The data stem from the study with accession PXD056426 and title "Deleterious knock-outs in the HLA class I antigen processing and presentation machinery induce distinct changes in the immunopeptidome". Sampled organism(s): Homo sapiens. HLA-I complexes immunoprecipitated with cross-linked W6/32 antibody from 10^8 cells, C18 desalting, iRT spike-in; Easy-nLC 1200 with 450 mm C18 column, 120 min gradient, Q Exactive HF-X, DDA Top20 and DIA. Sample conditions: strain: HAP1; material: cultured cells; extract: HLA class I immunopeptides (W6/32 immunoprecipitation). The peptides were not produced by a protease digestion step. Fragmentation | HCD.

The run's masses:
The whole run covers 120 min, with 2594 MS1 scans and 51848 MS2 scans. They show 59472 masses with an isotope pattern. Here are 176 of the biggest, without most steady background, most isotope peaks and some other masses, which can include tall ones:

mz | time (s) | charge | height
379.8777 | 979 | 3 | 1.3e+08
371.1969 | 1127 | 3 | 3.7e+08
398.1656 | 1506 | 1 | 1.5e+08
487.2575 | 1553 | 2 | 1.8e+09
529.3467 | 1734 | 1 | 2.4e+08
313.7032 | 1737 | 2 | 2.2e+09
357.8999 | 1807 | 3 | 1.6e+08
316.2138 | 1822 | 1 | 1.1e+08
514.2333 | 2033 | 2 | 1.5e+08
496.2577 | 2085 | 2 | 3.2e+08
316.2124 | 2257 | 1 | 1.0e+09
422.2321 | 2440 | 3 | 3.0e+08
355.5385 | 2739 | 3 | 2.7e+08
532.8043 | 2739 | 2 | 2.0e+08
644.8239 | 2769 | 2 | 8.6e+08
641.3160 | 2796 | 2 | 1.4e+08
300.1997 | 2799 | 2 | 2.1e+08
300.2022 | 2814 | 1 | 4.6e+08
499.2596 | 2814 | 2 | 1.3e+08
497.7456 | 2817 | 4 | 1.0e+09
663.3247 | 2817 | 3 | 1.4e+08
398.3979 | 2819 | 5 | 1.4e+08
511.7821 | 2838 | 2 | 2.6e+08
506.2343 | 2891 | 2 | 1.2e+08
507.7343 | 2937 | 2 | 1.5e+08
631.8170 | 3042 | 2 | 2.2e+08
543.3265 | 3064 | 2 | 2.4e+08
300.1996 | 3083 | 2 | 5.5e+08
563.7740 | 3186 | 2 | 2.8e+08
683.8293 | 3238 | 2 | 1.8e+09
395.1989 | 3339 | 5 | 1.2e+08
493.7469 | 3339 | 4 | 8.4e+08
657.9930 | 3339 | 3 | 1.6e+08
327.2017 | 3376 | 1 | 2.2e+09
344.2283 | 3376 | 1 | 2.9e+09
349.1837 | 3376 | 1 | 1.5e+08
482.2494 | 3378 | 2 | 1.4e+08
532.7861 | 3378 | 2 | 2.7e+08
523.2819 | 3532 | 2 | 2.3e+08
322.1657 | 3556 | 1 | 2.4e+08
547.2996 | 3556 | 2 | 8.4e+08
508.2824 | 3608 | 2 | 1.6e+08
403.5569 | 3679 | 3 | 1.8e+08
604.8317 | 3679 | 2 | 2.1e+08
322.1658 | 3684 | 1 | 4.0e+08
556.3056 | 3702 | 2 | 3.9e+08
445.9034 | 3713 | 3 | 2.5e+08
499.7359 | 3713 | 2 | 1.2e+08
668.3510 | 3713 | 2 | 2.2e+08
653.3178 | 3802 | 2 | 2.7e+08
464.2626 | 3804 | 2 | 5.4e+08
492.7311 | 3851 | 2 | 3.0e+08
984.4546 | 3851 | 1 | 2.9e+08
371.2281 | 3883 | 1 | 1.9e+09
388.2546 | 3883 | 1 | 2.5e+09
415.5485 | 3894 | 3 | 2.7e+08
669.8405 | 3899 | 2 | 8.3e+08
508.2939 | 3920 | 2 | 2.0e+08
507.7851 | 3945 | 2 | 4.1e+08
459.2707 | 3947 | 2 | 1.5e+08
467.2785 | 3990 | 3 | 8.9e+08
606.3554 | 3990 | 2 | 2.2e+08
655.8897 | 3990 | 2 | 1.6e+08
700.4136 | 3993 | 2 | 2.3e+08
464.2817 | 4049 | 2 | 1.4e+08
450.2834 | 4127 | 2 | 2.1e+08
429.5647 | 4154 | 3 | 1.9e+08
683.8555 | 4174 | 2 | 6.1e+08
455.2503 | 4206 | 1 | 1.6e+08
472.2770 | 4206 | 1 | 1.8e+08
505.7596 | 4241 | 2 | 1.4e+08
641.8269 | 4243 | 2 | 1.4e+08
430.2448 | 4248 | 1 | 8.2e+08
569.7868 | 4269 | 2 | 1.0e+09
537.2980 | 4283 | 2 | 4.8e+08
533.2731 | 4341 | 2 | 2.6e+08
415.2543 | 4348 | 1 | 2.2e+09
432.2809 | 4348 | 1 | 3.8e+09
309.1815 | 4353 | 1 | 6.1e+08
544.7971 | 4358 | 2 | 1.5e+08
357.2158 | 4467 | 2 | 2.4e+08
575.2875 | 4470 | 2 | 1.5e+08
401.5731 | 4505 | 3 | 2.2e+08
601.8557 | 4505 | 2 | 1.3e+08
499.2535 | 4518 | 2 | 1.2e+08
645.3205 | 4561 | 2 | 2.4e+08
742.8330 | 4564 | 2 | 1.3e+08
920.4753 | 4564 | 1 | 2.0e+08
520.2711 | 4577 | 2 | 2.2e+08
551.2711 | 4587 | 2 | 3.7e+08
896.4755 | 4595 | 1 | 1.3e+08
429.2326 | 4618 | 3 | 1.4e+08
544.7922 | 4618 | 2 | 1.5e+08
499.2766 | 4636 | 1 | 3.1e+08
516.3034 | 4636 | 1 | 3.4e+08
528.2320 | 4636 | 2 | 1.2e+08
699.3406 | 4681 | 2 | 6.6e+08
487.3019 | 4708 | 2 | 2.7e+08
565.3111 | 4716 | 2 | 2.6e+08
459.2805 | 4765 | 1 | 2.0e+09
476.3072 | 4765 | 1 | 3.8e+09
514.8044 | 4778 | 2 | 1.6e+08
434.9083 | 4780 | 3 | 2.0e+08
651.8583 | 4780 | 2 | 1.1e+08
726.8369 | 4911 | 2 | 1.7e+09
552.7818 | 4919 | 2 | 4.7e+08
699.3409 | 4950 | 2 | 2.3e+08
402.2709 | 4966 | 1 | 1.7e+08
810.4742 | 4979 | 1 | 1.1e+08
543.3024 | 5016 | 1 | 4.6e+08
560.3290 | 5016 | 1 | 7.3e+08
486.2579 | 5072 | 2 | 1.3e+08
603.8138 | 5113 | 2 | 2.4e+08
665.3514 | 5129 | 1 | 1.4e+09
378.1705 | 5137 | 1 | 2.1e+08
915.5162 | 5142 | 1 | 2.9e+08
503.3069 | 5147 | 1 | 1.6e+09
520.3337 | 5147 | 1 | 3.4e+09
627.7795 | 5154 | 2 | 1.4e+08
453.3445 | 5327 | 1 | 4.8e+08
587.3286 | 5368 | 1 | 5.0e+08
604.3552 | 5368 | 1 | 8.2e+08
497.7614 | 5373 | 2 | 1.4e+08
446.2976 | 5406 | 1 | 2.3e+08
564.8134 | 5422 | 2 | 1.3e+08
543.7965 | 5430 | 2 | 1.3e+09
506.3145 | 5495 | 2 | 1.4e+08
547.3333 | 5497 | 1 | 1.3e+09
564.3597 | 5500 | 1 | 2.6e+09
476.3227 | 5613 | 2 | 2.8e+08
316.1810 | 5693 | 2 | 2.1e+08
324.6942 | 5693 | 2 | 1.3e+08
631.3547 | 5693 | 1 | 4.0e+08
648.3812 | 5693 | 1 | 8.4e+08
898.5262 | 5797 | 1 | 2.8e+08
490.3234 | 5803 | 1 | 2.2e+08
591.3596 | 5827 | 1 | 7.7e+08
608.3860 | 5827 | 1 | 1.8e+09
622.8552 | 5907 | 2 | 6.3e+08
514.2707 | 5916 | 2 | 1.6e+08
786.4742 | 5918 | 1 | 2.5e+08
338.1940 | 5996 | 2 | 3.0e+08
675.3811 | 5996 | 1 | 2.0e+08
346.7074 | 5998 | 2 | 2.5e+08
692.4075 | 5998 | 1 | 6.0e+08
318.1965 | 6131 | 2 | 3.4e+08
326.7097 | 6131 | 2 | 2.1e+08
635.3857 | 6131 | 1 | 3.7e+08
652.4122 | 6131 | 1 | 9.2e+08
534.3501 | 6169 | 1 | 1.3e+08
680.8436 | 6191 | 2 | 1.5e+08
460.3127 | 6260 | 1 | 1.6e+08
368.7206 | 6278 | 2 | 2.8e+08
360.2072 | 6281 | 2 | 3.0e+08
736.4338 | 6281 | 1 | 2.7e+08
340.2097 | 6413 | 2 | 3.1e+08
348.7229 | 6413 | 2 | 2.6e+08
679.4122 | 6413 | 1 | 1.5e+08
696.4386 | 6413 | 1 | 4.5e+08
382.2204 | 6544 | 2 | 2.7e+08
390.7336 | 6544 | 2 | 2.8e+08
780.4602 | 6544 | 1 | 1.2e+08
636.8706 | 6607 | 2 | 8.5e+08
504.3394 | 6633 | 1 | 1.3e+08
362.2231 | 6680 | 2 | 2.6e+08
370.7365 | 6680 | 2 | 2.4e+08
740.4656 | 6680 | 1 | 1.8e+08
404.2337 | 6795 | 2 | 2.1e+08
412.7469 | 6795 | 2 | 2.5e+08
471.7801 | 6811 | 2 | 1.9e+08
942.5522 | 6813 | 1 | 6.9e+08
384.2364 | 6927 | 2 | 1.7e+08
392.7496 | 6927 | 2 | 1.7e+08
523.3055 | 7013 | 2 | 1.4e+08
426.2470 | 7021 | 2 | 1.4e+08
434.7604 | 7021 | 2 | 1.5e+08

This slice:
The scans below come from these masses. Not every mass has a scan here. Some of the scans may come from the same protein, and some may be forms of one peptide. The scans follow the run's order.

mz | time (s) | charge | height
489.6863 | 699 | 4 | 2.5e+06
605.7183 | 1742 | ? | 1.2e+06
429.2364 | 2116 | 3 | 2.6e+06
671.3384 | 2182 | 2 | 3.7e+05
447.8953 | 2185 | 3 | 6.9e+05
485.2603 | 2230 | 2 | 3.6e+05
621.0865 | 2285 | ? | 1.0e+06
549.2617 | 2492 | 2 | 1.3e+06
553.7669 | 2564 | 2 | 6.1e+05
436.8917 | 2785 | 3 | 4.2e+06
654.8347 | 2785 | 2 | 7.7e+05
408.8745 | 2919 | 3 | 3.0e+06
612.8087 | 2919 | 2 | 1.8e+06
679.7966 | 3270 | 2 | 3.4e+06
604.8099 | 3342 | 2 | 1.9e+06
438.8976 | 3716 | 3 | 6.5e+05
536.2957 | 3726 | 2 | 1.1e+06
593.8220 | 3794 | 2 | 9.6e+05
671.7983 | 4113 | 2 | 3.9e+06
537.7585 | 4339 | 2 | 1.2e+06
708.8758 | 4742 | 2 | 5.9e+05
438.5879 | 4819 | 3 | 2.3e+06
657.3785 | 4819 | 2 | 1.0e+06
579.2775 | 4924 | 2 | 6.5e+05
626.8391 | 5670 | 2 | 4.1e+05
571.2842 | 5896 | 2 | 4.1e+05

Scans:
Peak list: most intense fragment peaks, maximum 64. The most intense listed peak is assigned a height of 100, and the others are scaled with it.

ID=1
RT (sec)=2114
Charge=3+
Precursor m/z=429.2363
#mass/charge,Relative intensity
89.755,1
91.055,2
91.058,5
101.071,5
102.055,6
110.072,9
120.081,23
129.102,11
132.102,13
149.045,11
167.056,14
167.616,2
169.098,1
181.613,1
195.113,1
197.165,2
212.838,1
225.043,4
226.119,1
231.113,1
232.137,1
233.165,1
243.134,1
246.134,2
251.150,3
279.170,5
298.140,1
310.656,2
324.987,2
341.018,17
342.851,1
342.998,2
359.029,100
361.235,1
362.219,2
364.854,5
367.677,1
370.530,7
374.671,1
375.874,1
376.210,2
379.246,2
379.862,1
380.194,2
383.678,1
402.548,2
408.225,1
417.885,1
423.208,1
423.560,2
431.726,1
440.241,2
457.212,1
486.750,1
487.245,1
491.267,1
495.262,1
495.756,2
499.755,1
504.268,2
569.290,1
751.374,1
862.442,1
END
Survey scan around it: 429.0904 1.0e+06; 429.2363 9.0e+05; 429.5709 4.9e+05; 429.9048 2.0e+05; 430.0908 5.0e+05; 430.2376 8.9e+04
Peaks accounted for: imm Q (101.071) | imm E (102.055) | imm H (110.072) | imm F (120.081) | y1 (132.102) | b3-NH3++ (181.613) | b4-NH3++ (246.134) | y2 (279.170) | b5-NH3++ (310.656) | b3-H2O (361.235) | b3-NH3 (362.219) | b6-NH3++ (367.677) | b3 (379.246) | int(LHE) (380.194) | prec-NH3+++ (423.560) | b7-NH3++ (431.726) | b7++ (440.241) | b4-NH3 (491.267) | b8-H2O++ (495.262) | b8-NH3++ (495.756) | b8++ (504.268) | b9-NH3++ (569.290) | b6 (751.374) | b7-NH3 (862.442)
Top candidate: KLHEENKQFL
ID confidence: 99%

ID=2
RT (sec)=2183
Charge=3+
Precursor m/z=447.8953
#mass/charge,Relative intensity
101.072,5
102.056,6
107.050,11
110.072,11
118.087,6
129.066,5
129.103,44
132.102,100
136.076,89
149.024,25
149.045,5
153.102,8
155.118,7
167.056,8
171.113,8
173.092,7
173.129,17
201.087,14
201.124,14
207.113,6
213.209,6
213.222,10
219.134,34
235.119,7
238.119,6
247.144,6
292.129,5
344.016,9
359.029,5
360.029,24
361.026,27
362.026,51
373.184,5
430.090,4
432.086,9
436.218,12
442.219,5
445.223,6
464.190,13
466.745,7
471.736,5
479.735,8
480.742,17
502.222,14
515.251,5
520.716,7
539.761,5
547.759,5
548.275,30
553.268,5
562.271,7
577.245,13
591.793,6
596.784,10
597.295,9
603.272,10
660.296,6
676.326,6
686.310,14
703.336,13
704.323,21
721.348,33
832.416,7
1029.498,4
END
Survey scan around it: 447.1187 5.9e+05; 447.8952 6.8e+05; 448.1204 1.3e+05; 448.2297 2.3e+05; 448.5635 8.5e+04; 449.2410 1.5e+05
Peaks accounted for: int(GA-CO) (101.072) | imm E (102.056) | int(GA) (129.066) | y1 (132.102) | imm Y (136.076) | y2-H2O (201.124) | y2 (219.134) | int(GAY) (292.129) | b3 (373.184) | b8-H2O++ (436.218) | prec-NH3+++ (442.219) | b8++ (445.223) | b9-H2O++ (471.736) | b9++ (480.742) | b4 (502.222) | b10-H2O++ (553.268) | b10++ (562.271) | b11-H2O++ (596.784) | b5 (603.272) | a6 (676.326) | b6-H2O (686.310) | b6 (704.323) | b7 (832.416)
Top candidate: RESETTKGAYSL
ID confidence: 99%

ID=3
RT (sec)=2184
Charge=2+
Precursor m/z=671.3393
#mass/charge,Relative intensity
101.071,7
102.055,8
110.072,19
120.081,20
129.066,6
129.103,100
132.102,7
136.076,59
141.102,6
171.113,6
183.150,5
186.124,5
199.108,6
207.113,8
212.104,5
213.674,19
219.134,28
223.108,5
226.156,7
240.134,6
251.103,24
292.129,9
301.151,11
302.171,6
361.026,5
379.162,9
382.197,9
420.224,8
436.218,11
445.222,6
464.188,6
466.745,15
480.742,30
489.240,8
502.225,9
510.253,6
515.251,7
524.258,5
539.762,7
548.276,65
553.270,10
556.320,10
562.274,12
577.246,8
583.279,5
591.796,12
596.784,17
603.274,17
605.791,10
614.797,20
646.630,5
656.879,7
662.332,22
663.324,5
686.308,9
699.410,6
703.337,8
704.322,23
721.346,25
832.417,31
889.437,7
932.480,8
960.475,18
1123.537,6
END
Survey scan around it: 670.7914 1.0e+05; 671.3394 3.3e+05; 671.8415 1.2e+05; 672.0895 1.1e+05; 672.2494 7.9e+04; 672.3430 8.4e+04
The same neutral mass as scan 2, at another charge and at about the same time. The peaks in common include that scan's b5, b6, b7, b8++, b9++, b10++, y1 and y2.
Peaks accounted for: imm E (102.055) | y1 (132.102) | imm Y (136.076) | y2 (219.134) | int(GAY) (292.129) | int(GAYS) (379.162) | y3 (382.197) | int(KGAY) (420.224) | b8-H2O++ (436.218) | b8++ (445.222) | b9++ (480.742) | b4 (502.225) | y5 (510.253) | b10-H2O++ (553.270) | b10++ (562.274) | b11-H2O++ (596.784) | b5 (603.274) | b11++ (605.791) | prec-H2O++ (662.332) | b6-H2O (686.308) | b6 (704.322) | b7 (832.417) | b8 (889.437) | a9 (932.480) | b9 (960.475) | b10 (1123.537)
Top candidate: RESETTKGAYSL
ID confidence: 99%

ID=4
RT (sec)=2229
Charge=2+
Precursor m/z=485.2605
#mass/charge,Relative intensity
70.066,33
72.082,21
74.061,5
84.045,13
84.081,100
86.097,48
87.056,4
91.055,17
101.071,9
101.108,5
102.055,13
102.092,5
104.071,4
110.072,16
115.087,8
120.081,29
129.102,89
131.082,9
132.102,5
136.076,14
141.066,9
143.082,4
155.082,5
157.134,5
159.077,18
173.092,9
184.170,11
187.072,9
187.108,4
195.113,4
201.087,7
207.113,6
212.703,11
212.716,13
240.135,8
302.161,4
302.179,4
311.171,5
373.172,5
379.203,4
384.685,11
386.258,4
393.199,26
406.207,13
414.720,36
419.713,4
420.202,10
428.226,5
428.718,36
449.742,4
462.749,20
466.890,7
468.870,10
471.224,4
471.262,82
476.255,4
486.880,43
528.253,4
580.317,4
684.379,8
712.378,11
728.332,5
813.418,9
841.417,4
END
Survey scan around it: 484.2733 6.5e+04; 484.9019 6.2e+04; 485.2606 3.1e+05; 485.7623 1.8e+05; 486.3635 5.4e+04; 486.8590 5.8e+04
Peaks accounted for: nothing assigned
Top candidate: none found

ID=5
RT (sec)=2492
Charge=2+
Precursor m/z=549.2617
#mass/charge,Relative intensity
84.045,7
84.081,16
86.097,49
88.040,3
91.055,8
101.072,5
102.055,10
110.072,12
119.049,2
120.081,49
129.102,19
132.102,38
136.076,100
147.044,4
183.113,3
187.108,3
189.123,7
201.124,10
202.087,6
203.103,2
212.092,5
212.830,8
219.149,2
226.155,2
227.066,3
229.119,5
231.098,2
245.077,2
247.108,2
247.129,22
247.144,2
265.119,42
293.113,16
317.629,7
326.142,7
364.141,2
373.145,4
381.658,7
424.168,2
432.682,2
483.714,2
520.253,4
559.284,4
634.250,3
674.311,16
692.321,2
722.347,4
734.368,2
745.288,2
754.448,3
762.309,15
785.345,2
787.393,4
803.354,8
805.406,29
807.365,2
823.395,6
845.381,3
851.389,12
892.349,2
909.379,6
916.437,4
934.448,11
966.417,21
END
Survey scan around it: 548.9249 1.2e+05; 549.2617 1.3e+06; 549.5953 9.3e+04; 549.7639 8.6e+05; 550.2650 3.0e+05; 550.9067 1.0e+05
Peaks accounted for: imm E-H2O (84.045) | imm L/I (86.097) | imm D (88.040) | imm E (102.055) | y1 (132.102) | imm Y (136.076) | int(TT) (203.103) | int(ED-H2O) (227.066) | y2-H2O (229.119) | int(TE) (231.098) | int(ED) (245.077) | y2 (247.129) | a2 (265.119) | b2 (293.113) | b8++ (483.714) | b4 (520.253) | b6 (722.347) | y6 (734.368) | y7-H2O (787.393) | y7 (805.406) | a7 (823.395) | b7 (851.389) | y8-H2O (916.437) | y8 (934.448) | b8 (966.417)
Top candidate: YEARTTEDL
ID confidence: 99%

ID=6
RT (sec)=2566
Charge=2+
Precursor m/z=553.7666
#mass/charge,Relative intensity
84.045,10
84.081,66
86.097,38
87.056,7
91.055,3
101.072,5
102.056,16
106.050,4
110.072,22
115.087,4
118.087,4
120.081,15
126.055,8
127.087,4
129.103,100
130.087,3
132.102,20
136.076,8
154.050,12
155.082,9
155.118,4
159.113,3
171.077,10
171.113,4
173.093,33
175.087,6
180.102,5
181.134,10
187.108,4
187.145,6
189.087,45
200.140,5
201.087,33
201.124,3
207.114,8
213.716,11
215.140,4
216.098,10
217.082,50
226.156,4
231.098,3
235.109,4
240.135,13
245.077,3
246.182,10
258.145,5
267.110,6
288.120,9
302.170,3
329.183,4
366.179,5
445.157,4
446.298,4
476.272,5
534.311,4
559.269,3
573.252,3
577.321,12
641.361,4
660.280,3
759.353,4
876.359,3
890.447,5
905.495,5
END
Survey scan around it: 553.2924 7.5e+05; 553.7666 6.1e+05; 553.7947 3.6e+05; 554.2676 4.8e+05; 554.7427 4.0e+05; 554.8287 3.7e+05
Peaks accounted for: imm E-H2O (84.045) | imm K-NH3 (84.081) | imm L/I (86.097) | imm E (102.056) | y1 (132.102) | a2 (189.087) | b2 (217.082) | b3 (288.120) | int(EAED) (445.157) | y4 (446.298) | b8 (876.359) | y8 (890.447)
Top candidate: SEAEDEKSVL
ID confidence: 95%

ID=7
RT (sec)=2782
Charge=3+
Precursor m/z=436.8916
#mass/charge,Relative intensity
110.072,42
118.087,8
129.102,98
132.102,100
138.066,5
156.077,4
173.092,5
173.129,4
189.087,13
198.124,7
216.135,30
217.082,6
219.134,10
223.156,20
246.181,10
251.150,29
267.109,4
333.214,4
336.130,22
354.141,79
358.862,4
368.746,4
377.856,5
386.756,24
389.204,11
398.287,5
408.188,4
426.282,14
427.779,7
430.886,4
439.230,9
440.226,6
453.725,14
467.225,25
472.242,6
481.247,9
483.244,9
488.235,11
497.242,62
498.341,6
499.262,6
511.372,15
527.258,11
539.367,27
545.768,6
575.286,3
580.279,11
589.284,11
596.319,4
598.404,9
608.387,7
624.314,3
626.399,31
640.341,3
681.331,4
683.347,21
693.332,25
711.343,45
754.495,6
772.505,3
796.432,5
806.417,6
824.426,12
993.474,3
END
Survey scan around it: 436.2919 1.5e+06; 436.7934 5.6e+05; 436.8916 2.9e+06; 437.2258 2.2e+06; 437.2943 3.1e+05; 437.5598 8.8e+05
Peaks accounted for: imm H (110.072) | y1 (132.102) | a2 (189.087) | b2 (217.082) | y2 (219.134) | int(HL-CO) (223.156) | int(HL) (251.150) | int(EH) (267.109) | b3-H2O (336.130) | b3 (354.141) | prec-H2O+++ (430.886) | a4 (439.230) | int(PARD) (440.226) | b8++ (453.725) | b4 (467.225) | b9-H2O++ (488.235) | b9++ (497.242) | int(PARDS) (527.258) | b10++ (545.768) | b11-H2O++ (580.279) | b11++ (589.284) | int(PARDSP) (624.314) | y8-H2O (824.426) | b9 (993.474)
Top candidate: SEHLPARDSPSL
ID confidence: 99%

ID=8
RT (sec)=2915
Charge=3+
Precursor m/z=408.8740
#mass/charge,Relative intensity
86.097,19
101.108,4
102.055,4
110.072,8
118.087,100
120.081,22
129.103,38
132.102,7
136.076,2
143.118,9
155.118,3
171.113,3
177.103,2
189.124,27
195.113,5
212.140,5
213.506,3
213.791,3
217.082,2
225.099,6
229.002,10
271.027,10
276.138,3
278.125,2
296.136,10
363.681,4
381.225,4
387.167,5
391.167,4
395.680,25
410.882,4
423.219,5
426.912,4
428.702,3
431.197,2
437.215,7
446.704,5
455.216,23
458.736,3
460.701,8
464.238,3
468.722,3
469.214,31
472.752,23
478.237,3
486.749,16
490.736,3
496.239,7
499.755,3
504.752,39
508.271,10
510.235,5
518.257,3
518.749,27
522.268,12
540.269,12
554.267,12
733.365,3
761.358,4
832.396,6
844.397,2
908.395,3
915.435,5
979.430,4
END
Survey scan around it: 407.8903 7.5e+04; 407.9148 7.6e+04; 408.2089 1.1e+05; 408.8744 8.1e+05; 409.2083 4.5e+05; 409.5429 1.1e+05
Peaks accounted for: a1 (101.108) | imm E (102.055) | y1 (118.087) | imm F (120.081) | y2-H2O (171.113) | y2 (189.124) | b2-CH4SO (212.140) | b2 (276.138) | b6-NH3++ (387.167) | b3 (391.167) | b6++ (395.680) | b7-NH3++ (460.701) | b7++ (469.214) | b8-NH3++ (510.235) | b8++ (518.749) | b9++ (554.267)
Top candidate: KM(+15.99)DENRFVAV
ID confidence: 99%

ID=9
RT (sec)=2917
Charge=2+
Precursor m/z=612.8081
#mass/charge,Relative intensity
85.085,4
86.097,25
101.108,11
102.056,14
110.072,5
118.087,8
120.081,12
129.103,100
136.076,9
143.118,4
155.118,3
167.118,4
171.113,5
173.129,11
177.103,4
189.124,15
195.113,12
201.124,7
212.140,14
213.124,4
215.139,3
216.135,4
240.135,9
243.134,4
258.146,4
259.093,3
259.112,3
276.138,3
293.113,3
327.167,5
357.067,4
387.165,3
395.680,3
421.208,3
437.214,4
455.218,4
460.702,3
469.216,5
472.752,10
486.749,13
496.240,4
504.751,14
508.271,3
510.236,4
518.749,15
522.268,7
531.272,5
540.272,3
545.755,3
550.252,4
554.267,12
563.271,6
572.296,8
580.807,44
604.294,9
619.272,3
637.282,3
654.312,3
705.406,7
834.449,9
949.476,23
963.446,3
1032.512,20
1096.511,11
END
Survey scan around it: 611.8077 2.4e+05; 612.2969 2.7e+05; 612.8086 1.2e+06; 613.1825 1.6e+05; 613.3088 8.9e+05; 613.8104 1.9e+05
The same neutral mass as scan 8, in a different charge state and at about the same time. Shared peaks include scan 8's b2, b6++, b7++, b8++, b9++, y1 and y2.
Peaks accounted for: a1 (101.108) | imm E (102.056) | y1 (118.087) | imm F (120.081) | y2-H2O (171.113) | y2 (189.124) | b2-CH4SO (212.140) | b2-NH3 (259.112) | b2 (276.138) | b3-CH4SO (327.167) | b6-NH3++ (387.165) | b6++ (395.680) | b7-NH3++ (460.702) | b7++ (469.216) | b8-NH3++ (510.236) | b8++ (518.749) | b9-NH3++ (545.755) | b9++ (554.267) | prec-CH4SO++ (580.807) | prec-NH3++ (604.294) | y6 (705.406) | y7 (834.449) | y8 (949.476) | y9-CH4SO (1032.512) | y9 (1096.511)
Top candidate: KM(+15.99)DENRFVAV
ID confidence: 99%

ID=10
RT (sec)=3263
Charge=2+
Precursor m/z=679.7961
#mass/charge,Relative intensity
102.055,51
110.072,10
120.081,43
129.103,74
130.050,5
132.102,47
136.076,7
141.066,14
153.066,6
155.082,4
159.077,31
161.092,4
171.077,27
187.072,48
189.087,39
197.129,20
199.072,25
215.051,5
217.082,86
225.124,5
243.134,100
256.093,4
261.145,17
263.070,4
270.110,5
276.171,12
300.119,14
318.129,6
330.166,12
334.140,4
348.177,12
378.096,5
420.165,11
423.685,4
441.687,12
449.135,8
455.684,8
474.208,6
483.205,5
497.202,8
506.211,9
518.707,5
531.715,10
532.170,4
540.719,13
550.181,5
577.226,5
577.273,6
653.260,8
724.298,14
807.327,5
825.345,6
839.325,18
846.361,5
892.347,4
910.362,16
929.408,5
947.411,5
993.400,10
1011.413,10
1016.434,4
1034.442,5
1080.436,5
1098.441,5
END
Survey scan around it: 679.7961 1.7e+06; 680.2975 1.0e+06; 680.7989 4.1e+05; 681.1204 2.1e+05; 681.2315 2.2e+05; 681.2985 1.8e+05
Peaks accounted for: imm E (102.055) | imm F (120.081) | y1 (132.102) | a2 (159.077) | int(TS-CO) (161.092) | int(TS-H2O) (171.077) | b2 (187.072) | int(TS) (189.087) | int(SE-H2O) (199.072) | int(SE) (217.082) | y2-H2O (243.134) | y2 (261.145) | int(DM(+15.99)) (263.070) | int(FK) (276.171) | int(TSE-H2O) (300.119) | int(TSE) (318.129) | y3-H2O (330.166) | b3 (334.140) | y3 (348.177) | int(DM(+15.99)D) (378.096) | b7++ (420.165) | int(DM(+15.99)DA) (449.135) | b8++ (455.684) | b9-H2O++ (497.202) | b9++ (506.211) | b10-H2O++ (540.719) | b6 (724.298) | b7 (839.325) | b8-CH4SO (846.361) | b8-H2O (892.347) | b8 (910.362) | b9-CH4SO (947.411) | b9-H2O (993.400) | b9 (1011.413) | b10-CH4SO (1034.442) | b10-H2O (1080.436) | b10 (1098.441)
Top candidate: GEFKDM(+15.99)DATSEL
ID confidence: 99%

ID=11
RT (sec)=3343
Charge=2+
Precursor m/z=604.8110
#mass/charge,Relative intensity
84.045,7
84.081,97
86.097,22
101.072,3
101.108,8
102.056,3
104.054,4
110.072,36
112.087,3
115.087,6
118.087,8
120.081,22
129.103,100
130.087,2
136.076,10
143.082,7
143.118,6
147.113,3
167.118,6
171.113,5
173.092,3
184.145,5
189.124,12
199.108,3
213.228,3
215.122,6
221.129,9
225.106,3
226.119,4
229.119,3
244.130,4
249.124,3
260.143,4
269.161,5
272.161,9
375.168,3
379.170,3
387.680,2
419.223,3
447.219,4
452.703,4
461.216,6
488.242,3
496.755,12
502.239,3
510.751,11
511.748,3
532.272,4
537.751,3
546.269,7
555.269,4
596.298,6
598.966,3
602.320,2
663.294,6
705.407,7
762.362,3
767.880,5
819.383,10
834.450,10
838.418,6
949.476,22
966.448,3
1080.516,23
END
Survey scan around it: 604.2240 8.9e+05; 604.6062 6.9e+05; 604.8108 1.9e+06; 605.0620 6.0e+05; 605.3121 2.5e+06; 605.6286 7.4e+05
Relative to scan 8, this peptide measures about 15.99 Da lighter. Recurring here: scan 8's y1 and y2. Shifted by that mass, divided by the ion's charge: that scan's b2 to 260.143, b3 to 375.168, b6++ to 387.680, b7++ to 461.216, b8++ to 510.751.
Peaks accounted for: imm E-H2O (84.045) | imm K-NH3 (84.081) | a1 (101.108) | imm E (102.056) | imm M (104.054) | imm R-NH3 (112.087) | y1 (118.087) | imm F (120.081) | y2-H2O (171.113) | y2 (189.124) | b2 (260.143) | b3 (375.168) | b6-NH3++ (379.170) | b6++ (387.680) | b7-NH3++ (452.703) | b7++ (461.216) | b8-NH3++ (502.239) | b8++ (510.751) | b9-NH3++ (537.751) | b9++ (546.269) | prec-NH3++ (596.298) | y6 (705.407) | y7 (834.450) | y8 (949.476) | y9 (1080.516)
Top candidate: KMDENRFVAV
ID confidence: 99%

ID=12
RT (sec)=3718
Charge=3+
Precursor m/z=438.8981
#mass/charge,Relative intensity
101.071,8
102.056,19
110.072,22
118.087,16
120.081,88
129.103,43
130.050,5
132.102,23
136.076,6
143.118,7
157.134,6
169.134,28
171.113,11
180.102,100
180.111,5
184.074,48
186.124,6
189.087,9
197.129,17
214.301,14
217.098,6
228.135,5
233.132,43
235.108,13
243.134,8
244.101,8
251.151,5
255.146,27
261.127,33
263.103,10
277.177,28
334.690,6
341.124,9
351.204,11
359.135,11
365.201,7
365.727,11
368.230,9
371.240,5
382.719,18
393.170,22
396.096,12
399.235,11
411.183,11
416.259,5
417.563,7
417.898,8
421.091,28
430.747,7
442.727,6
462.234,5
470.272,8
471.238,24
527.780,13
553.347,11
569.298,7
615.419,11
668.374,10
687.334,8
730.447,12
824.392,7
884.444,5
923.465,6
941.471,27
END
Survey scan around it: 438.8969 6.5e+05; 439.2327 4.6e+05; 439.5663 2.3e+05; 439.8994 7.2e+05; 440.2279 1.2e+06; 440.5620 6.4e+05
Peaks accounted for: imm E (102.056) | imm H (110.072) | y1 (118.087) | b2-CH4SO (197.129) | a2 (233.132) | y2 (255.146) | b2 (261.127) | y5++ (277.177) | y6++ (334.690) | y3 (368.230) | prec-CH4SO+++ (417.563) | prec-CH4SO+++ 13C (417.898) | y8++ (442.727) | y9-H2O++ (462.234) | y9++ (471.238) | y10++ (527.780) | y5 (553.347) | y6 (668.374) | y8 (884.444) | y9-H2O (923.465) | y9 (941.471)
Top candidate: IM(+15.99)IGSEDGKIHV
ID confidence: 99%

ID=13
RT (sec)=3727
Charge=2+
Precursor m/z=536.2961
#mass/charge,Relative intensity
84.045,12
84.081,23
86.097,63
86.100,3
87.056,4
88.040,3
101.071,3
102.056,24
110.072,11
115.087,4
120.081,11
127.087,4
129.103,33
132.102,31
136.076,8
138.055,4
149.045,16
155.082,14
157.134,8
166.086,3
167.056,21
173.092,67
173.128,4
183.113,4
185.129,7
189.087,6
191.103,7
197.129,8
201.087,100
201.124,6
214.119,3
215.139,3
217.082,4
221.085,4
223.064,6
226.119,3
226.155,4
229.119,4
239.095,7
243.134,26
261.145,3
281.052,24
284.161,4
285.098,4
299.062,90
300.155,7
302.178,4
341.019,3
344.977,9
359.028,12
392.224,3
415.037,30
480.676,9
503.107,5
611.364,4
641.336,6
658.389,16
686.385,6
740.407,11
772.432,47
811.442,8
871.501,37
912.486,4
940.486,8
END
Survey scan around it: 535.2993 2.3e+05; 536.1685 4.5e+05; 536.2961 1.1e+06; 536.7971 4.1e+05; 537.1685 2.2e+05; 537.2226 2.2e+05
Peaks accounted for: imm E-H2O (84.045) | imm L/I (86.097) | imm N (87.056) | imm E (102.056) | y1 (132.102) | int(LA-CO) (157.134) | a2 (173.092) | int(LA) (185.129) | b2 (201.087) | int(EV-CO) (201.124) | int(VN) (214.119) | int(EV) (229.119) | y2-H2O (243.134) | y2 (261.145) | b3 (300.155) | y6 (658.389) | b7 (740.407) | y7 (772.432) | b8 (811.442) | y8 (871.501) | a9 (912.486) | b9 (940.486)
Top candidate: AEVNGRLAEL
ID confidence: 99%

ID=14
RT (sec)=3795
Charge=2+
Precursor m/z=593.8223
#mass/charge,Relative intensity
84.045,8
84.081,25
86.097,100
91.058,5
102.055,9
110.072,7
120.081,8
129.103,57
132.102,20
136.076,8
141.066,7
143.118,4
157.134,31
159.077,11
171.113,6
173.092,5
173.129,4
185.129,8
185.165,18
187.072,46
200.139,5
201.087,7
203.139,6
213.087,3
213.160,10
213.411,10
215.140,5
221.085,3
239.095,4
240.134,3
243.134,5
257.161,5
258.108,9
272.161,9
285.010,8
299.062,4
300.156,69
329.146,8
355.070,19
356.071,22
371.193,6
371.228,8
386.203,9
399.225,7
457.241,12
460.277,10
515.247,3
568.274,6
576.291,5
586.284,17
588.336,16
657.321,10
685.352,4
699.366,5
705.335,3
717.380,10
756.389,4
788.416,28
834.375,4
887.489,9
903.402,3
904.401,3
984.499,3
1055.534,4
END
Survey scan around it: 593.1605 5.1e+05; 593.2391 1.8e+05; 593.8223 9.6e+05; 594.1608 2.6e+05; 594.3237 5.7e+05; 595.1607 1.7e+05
Peaks accounted for: imm E-H2O (84.045) | imm K-NH3 (84.081) | imm L/I (86.097) | imm E (102.055) | y1 (132.102) | int(VA-CO) (143.118) | a2 (159.077) | int(VA) (171.113) | int(AE-CO) (173.092) | y2-H2O (185.129) | int(LV-CO) (185.165) | b2 (187.072) | int(AK) (200.139) | int(AE) (201.087) | y2 (203.139) | int(LV) (213.160) | int(EL-CO) (215.140) | int(EL) (243.134) | int(GAK) (257.161) | int(AEG) (258.108) | a3 (272.161) | b3 (300.156) | int(AEGA) (329.146) | a4 (371.228) | int(EGAK) (386.203) | b4 (399.225) | y4 (460.277) | y6 (588.336) | y7-H2O (699.366) | y7 (717.380) | y8 (788.416) | y9 (887.489) | b10 (984.499) | b11 (1055.534)
Top candidate: GELVAEGAKEAL
ID confidence: 99%

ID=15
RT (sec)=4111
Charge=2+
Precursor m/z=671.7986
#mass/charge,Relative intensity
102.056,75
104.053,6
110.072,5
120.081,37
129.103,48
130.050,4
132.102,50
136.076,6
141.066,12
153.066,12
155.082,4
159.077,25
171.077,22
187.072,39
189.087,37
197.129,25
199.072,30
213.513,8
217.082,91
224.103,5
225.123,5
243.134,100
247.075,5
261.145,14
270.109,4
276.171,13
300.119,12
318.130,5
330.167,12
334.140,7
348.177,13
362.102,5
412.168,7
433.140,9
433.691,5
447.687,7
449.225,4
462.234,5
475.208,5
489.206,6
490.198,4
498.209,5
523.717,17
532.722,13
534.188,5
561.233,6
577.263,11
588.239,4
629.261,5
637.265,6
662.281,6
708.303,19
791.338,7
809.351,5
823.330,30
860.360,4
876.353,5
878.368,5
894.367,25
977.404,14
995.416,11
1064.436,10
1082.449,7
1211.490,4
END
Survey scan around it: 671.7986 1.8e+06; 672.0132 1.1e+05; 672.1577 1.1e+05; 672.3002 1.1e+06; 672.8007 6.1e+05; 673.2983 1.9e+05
Against scan 10, this peptide measures about 16.00 Da lighter. Recurring here: that scan's b2, b3, y1, y2 and y3. Shifted by that mass, divided by the ion's charge: scan 10's b6 to 708.303, b7 to 823.330, b7++ to 412.168, b8 to 894.367, b8++ to 447.687.
Peaks accounted for: imm E (102.056) | imm M (104.053) | imm F (120.081) | y1 (132.102) | a2 (159.077) | int(TS-H2O) (171.077) | b2 (187.072) | int(TS) (189.087) | int(SE-H2O) (199.072) | int(SE) (217.082) | y2-H2O (243.134) | int(DM) (247.075) | y2 (261.145) | int(FK) (276.171) | int(TSE-H2O) (300.119) | int(TSE) (318.130) | y3-H2O (330.167) | b3 (334.140) | y3 (348.177) | int(DMD) (362.102) | b7++ (412.168) | int(DMDA) (433.140) | b8++ (447.687) | y4 (449.225) | b4 (462.234) | b9-H2O++ (489.206) | int(KDMD) (490.198) | b9++ (498.209) | b10-H2O++ (532.722) | b5 (577.263) | b6 (708.303) | b7 (823.330) | b8-H2O (876.353) | b8 (894.367) | b9-H2O (977.404) | b9 (995.416) | b10-H2O (1064.436) | b10 (1082.449) | b11 (1211.490)
Top candidate: GEFKDMDATSEL
ID confidence: 99%

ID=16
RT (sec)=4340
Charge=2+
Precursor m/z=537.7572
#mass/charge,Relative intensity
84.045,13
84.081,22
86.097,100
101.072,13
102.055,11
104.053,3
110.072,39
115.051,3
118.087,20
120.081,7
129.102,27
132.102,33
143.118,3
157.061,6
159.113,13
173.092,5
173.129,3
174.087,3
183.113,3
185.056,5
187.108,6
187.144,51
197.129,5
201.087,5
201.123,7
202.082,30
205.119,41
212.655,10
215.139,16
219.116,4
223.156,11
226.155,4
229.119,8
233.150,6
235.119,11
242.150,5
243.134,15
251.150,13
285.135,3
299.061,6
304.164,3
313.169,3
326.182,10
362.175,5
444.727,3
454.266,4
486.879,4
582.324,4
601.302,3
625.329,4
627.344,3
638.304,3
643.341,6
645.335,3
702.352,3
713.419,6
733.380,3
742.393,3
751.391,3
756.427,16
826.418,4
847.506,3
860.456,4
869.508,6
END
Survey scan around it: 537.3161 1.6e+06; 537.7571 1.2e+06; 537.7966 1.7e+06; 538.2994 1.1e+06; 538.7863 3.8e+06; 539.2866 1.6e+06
Peaks accounted for: imm Q-NH3 (84.045) | imm L/I (86.097) | imm Q (101.072) | imm M (104.053) | imm H (110.072) | imm F (120.081) | y1 (132.102) | a2 (174.087) | b2-NH3 (185.056) | b2 (202.082) | y2-H2O (215.139) | y2 (233.150) | y5 (645.335) | y6 (742.393)
Top candidate: SNMPHFQTL
ID confidence: 95%
Likely co-fragmented peptide: TIM(+15.99)PKDIQL (2+, m/z 537.80): b3 (362.175) | b6 (702.352) | y6 (713.419) | y7 (860.456)

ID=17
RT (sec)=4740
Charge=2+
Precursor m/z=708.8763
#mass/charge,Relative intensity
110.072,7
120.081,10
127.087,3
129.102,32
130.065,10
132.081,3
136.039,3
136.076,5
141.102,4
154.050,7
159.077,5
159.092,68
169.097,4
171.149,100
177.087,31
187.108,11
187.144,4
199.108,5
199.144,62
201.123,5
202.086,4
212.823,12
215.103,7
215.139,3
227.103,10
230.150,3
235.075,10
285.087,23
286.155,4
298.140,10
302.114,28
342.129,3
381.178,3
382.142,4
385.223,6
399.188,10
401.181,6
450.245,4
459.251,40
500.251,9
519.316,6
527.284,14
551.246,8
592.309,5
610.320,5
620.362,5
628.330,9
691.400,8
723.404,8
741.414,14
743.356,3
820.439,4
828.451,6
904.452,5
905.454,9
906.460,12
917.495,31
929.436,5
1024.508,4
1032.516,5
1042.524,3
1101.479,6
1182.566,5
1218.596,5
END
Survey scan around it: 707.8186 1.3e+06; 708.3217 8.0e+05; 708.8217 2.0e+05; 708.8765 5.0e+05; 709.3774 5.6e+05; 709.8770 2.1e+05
Peaks accounted for: y2-H2O (159.077) | imm W (159.092) | a2 (171.149) | y2 (177.087) | int(TI-CO) (187.144) | int(PE-CO) (199.108) | b2 (199.144) | int(IS) (201.123) | int(TI) (215.139) | int(PE) (227.103) | int(TK) (230.150) | int(VW) (286.155) | int(PEA) (298.140) | int(WD) (302.114) | int(DPE) (342.129) | b3 (385.223) | int(PEAT) (399.188) | int(VWD) (401.181) | y9-H2O++ (450.245) | y9++ (459.251) | b4 (500.251) | y5 (519.316) | int(PEATK) (527.284) | y6 (620.362) | int(PEATKT) (628.330) | y7 (691.400) | y8 (820.439) | y9 (917.495) | y10 (1032.516) | y11 (1218.596)
Top candidate: VVWDPEATKTISA
ID confidence: 99%

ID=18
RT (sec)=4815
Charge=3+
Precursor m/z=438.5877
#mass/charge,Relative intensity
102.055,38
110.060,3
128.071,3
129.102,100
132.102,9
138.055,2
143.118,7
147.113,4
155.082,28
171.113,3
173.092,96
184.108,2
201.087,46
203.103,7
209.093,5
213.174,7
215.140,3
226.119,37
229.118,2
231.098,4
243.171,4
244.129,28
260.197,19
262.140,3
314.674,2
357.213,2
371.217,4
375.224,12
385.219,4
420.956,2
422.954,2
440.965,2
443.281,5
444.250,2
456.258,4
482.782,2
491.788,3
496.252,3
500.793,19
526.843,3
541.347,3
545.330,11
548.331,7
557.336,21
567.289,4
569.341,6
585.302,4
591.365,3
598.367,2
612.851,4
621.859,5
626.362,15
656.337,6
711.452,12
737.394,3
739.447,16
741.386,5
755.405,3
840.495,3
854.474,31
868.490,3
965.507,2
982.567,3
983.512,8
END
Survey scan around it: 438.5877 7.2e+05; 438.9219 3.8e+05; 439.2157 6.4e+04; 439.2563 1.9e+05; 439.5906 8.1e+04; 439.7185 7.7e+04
Peaks accounted for: imm E (102.055) | y1 (132.102) | int(LG-CO) (143.118) | int(LG) (171.113) | a2 (173.092) | b2 (201.087) | int(LD) (229.118) | y2-NH3 (243.171) | int(DK) (244.129) | y2 (260.197) | y3-H2O (357.213) | y3 (375.224) | int(LDR) (385.219) | y8++ (443.281) | int(LDRA) (456.258) | y9-H2O++ (491.788) | y9++ (500.793) | y5 (545.330) | y10-H2O++ (548.331) | y10++ (557.336) | b5-H2O (567.289) | b5 (585.302) | y11-H2O++ (612.851) | y11++ (621.859) | b6 (656.337) | y9-H2O (982.567)
Top candidate: AELDRALGIDKL
ID confidence: 99%

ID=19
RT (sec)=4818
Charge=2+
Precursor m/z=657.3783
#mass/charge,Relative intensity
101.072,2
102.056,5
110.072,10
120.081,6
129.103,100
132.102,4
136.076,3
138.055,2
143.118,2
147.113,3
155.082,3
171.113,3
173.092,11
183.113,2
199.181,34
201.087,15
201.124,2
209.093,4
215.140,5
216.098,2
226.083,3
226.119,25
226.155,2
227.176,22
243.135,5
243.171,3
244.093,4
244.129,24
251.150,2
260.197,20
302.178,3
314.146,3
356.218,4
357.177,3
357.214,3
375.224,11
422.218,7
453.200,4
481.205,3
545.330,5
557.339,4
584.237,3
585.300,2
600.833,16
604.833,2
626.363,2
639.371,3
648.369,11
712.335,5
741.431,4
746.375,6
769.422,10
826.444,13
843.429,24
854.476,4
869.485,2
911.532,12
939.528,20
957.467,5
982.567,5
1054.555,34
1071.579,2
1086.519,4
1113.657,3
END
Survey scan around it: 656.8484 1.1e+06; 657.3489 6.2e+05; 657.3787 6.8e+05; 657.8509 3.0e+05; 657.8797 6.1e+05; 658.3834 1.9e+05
Same neutral mass as scan 18, in a different charge state and at about the same time. The peaks in common include that scan's b2, b5, y1, y2, y3, y5 and y10++.
Peaks accounted for: imm E (102.056) | y1 (132.102) | a2 (173.092) | b2 (201.087) | y2-NH3 (243.171) | y2 (260.197) | y3-H2O (357.214) | y3 (375.224) | y5 (545.330) | y10++ (557.339) | b5 (585.300) | prec-H2O++ (648.369) | a7 (741.431) | b7 (769.422) | b8 (826.444) | a9 (911.532) | b9 (939.528) | y9-H2O (982.567) | b10 (1054.555) | y10 (1113.657)
Top candidate: AELDRALGIDKL
ID confidence: 99%
Likely co-fragmented peptide: ILENPPEEMKL (2+, m/z 656.85): b2 (227.176) | b3 (356.218) | y6 (746.375) | y7 (843.429) | y8 (957.467) | y9 (1086.519)

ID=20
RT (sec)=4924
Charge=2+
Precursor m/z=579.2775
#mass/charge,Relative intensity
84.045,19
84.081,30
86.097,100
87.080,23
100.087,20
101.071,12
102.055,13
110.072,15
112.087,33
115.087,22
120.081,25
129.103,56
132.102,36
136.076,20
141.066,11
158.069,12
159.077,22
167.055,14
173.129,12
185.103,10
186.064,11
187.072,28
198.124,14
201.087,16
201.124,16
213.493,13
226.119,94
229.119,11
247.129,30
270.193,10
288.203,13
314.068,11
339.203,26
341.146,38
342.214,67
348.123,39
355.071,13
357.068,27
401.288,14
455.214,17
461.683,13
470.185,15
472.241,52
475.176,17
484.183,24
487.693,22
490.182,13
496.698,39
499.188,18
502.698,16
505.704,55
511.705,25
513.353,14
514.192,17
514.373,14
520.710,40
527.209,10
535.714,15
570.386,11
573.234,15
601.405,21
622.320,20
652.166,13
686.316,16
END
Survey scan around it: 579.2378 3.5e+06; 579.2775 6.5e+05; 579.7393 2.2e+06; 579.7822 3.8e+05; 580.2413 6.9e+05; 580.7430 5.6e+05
Peaks accounted for: imm E-H2O (84.045) | imm L/I (86.097) | imm Q (101.071) | imm E (102.055) | y1 (132.102) | b2 (201.087) | y2-H2O (229.119) | y2 (247.129) | int(PQL) (339.203) | int(PQD) (341.146) | b3 (348.123) | y4-NH3 (455.214) | y4 (472.241) | b5 (573.234) | b6-CH4SO (622.320) | b6 (686.316)
Top candidate: AEM(+15.99)PQLPQDL
ID confidence: 90%

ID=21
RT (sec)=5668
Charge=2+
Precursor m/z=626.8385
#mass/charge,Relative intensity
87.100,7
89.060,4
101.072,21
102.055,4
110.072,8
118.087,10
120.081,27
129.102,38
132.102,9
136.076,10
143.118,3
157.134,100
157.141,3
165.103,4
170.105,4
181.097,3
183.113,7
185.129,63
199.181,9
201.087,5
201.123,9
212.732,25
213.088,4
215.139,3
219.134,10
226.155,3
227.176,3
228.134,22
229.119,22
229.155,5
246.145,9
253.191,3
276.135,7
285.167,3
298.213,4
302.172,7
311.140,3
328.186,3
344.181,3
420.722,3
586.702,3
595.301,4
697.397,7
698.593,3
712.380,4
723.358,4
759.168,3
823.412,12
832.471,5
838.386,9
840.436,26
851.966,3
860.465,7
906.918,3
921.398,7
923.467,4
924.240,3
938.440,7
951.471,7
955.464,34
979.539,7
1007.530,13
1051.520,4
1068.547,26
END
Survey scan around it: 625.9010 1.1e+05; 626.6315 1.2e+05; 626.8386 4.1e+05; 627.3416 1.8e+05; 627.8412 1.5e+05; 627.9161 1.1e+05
Peaks accounted for: imm Q (101.072) | y1 (118.087) | imm F (120.081) | imm Y (136.076) | a2 (157.134) | b2 (185.129) | int(LI-CO) (199.181) | int(LI) (227.176) | y2-H2O (228.134) | y2-NH3 (229.119) | y2 (246.145) | int(FQ) (276.135) | int(QR) (285.167) | b3 (298.213) | int(YF) (311.140) | y6++ (420.722) | int(QRYF) (595.301) | b6 (697.397) | y5 (712.380) | y6-NH3 (823.412) | a7 (832.471) | y6 (840.436) | b7 (860.465) | y7-NH3 (938.440) | y7 (955.464) | a8 (979.539) | b8 (1007.530) | y8-NH3 (1051.520) | y8 (1068.547)
Top candidate: ALIDQRYFQV
ID confidence: 99%

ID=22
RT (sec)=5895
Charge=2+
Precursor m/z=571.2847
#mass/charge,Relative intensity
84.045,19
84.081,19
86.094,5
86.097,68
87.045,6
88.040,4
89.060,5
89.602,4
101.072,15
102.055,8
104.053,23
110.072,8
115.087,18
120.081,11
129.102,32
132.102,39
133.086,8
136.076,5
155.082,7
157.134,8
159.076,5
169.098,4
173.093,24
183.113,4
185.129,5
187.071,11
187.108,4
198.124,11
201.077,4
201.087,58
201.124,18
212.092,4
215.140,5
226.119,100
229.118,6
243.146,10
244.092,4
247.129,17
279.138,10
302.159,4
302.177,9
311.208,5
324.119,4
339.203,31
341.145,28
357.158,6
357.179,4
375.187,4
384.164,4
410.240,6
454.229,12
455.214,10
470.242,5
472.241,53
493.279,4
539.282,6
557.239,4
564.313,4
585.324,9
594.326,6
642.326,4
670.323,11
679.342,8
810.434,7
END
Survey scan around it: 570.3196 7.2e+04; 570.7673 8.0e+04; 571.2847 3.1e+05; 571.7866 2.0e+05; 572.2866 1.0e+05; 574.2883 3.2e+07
Relative to scan 20, this peptide measures about 15.99 Da lighter. Recurring here: that scan's b2, y1, y2 and y4. Shifted by that mass: that scan's b5 to 557.239, b6 to 670.323.
Peaks accounted for: imm E-H2O (84.045) | imm L/I (86.097) | imm D (88.040) | imm Q (101.072) | imm E (102.055) | imm M (104.053) | y1 (132.102) | a2 (173.093) | int(PQ-CO) (198.124) | b2 (201.087) | int(PQ) (226.119) | y2-H2O (229.118) | int(QD) (244.092) | y2 (247.129) | int(PQL) (339.203) | int(PQD) (341.145) | int(MPQ) (357.158) | y3-H2O (357.179) | y3 (375.187) | y4-H2O (454.229) | y4-NH3 (455.214) | int(MPQL) (470.242) | y4 (472.241) | b5 (557.239) | int(PQLPQ) (564.313) | y5 (585.324) | a6 (642.326) | b6 (670.323) | int(PQLPQD) (679.342) | y7 (810.434)
Top candidate: AEMPQLPQDL
ID confidence: 99%

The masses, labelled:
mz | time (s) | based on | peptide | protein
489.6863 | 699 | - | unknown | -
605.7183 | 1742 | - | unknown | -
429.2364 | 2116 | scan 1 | KLHEENKQFL | LSG1
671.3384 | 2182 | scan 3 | RESETTKGAYSL | YES1 (or a close relative)
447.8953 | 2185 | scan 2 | RESETTKGAYSL | YES1 (or a close relative)
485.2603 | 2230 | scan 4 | unknown | -
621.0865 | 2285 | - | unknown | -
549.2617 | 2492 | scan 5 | YEARTTEDL | YES1
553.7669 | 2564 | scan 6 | SEAEDEKSVL | CALCOCO1
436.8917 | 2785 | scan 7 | SEHLPARDSPSL | LSG1
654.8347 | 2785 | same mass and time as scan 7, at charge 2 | SEHLPARDSPSL | LSG1
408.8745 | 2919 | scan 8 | KM(+15.99)DENRFVAV | DPYSL5 (or a close relative)
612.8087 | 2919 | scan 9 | KM(+15.99)DENRFVAV | DPYSL5 (or a close relative)
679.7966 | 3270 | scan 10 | GEFKDM(+15.99)DATSEL | MMGT1
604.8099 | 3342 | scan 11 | KMDENRFVAV | DPYSL5 (or a close relative)
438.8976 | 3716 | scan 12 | IM(+15.99)IGSEDGKIHV | WDR82
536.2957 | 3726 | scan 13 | AEVNGRLAEL | CALCOCO1
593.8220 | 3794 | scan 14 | GELVAEGAKEAL | DPYSL5
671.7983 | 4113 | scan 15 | GEFKDMDATSEL | MMGT1
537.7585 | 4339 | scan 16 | SNMPHFQTL | CEP70
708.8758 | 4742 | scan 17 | VVWDPEATKTISA | DPYSL5
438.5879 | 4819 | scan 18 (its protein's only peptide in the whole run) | AELDRALGIDKL | NCOA1 (rests on one peptide)
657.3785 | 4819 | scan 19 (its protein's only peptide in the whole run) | AELDRALGIDKL | NCOA1 (rests on one peptide)
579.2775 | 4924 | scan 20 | AEM(+15.99)PQLPQDL | POLA1
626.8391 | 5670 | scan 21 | ALIDQRYFQV | CEP70
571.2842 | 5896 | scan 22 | AEMPQLPQDL | POLA1

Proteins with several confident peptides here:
- Scans 1 and 7: 2 peptides of Large subunit GTPase 1 homolog (LSG1, Q9H089). These scans cover residues 102-111 and 283-294 of its 658 residues.
- Scans 2, 3 and 5: 2 peptides of Tyrosine-protein kinase Yes (YES1, P07947). These scans cover residues 102-110 and 185-196 of its 543 residues. 1 of the peptides could also come from a close relative.
- Scans 6 and 13: 2 peptides of Calcium-binding and coiled-coil domain-containing protein 1 (CALCOCO1, Q9P1Z2). These scans cover residues 388-397 and 597-606 of its 691 residues.
- Scans 8, 9, 11, 14 and 17: 3 peptides of Dihydropyrimidinase-related protein 5 (DPYSL5, Q9BPU6). These scans cover residues 195-206, 367-376 and 403-415 of its 564 residues. 1 of the peptides could also come from a close relative.
- Scans 16 and 21: 2 peptides of Centrosomal protein of 70 kDa (CEP70, Q8NHQ1). These scans cover residues 342-351 and 458-466 of its 597 residues.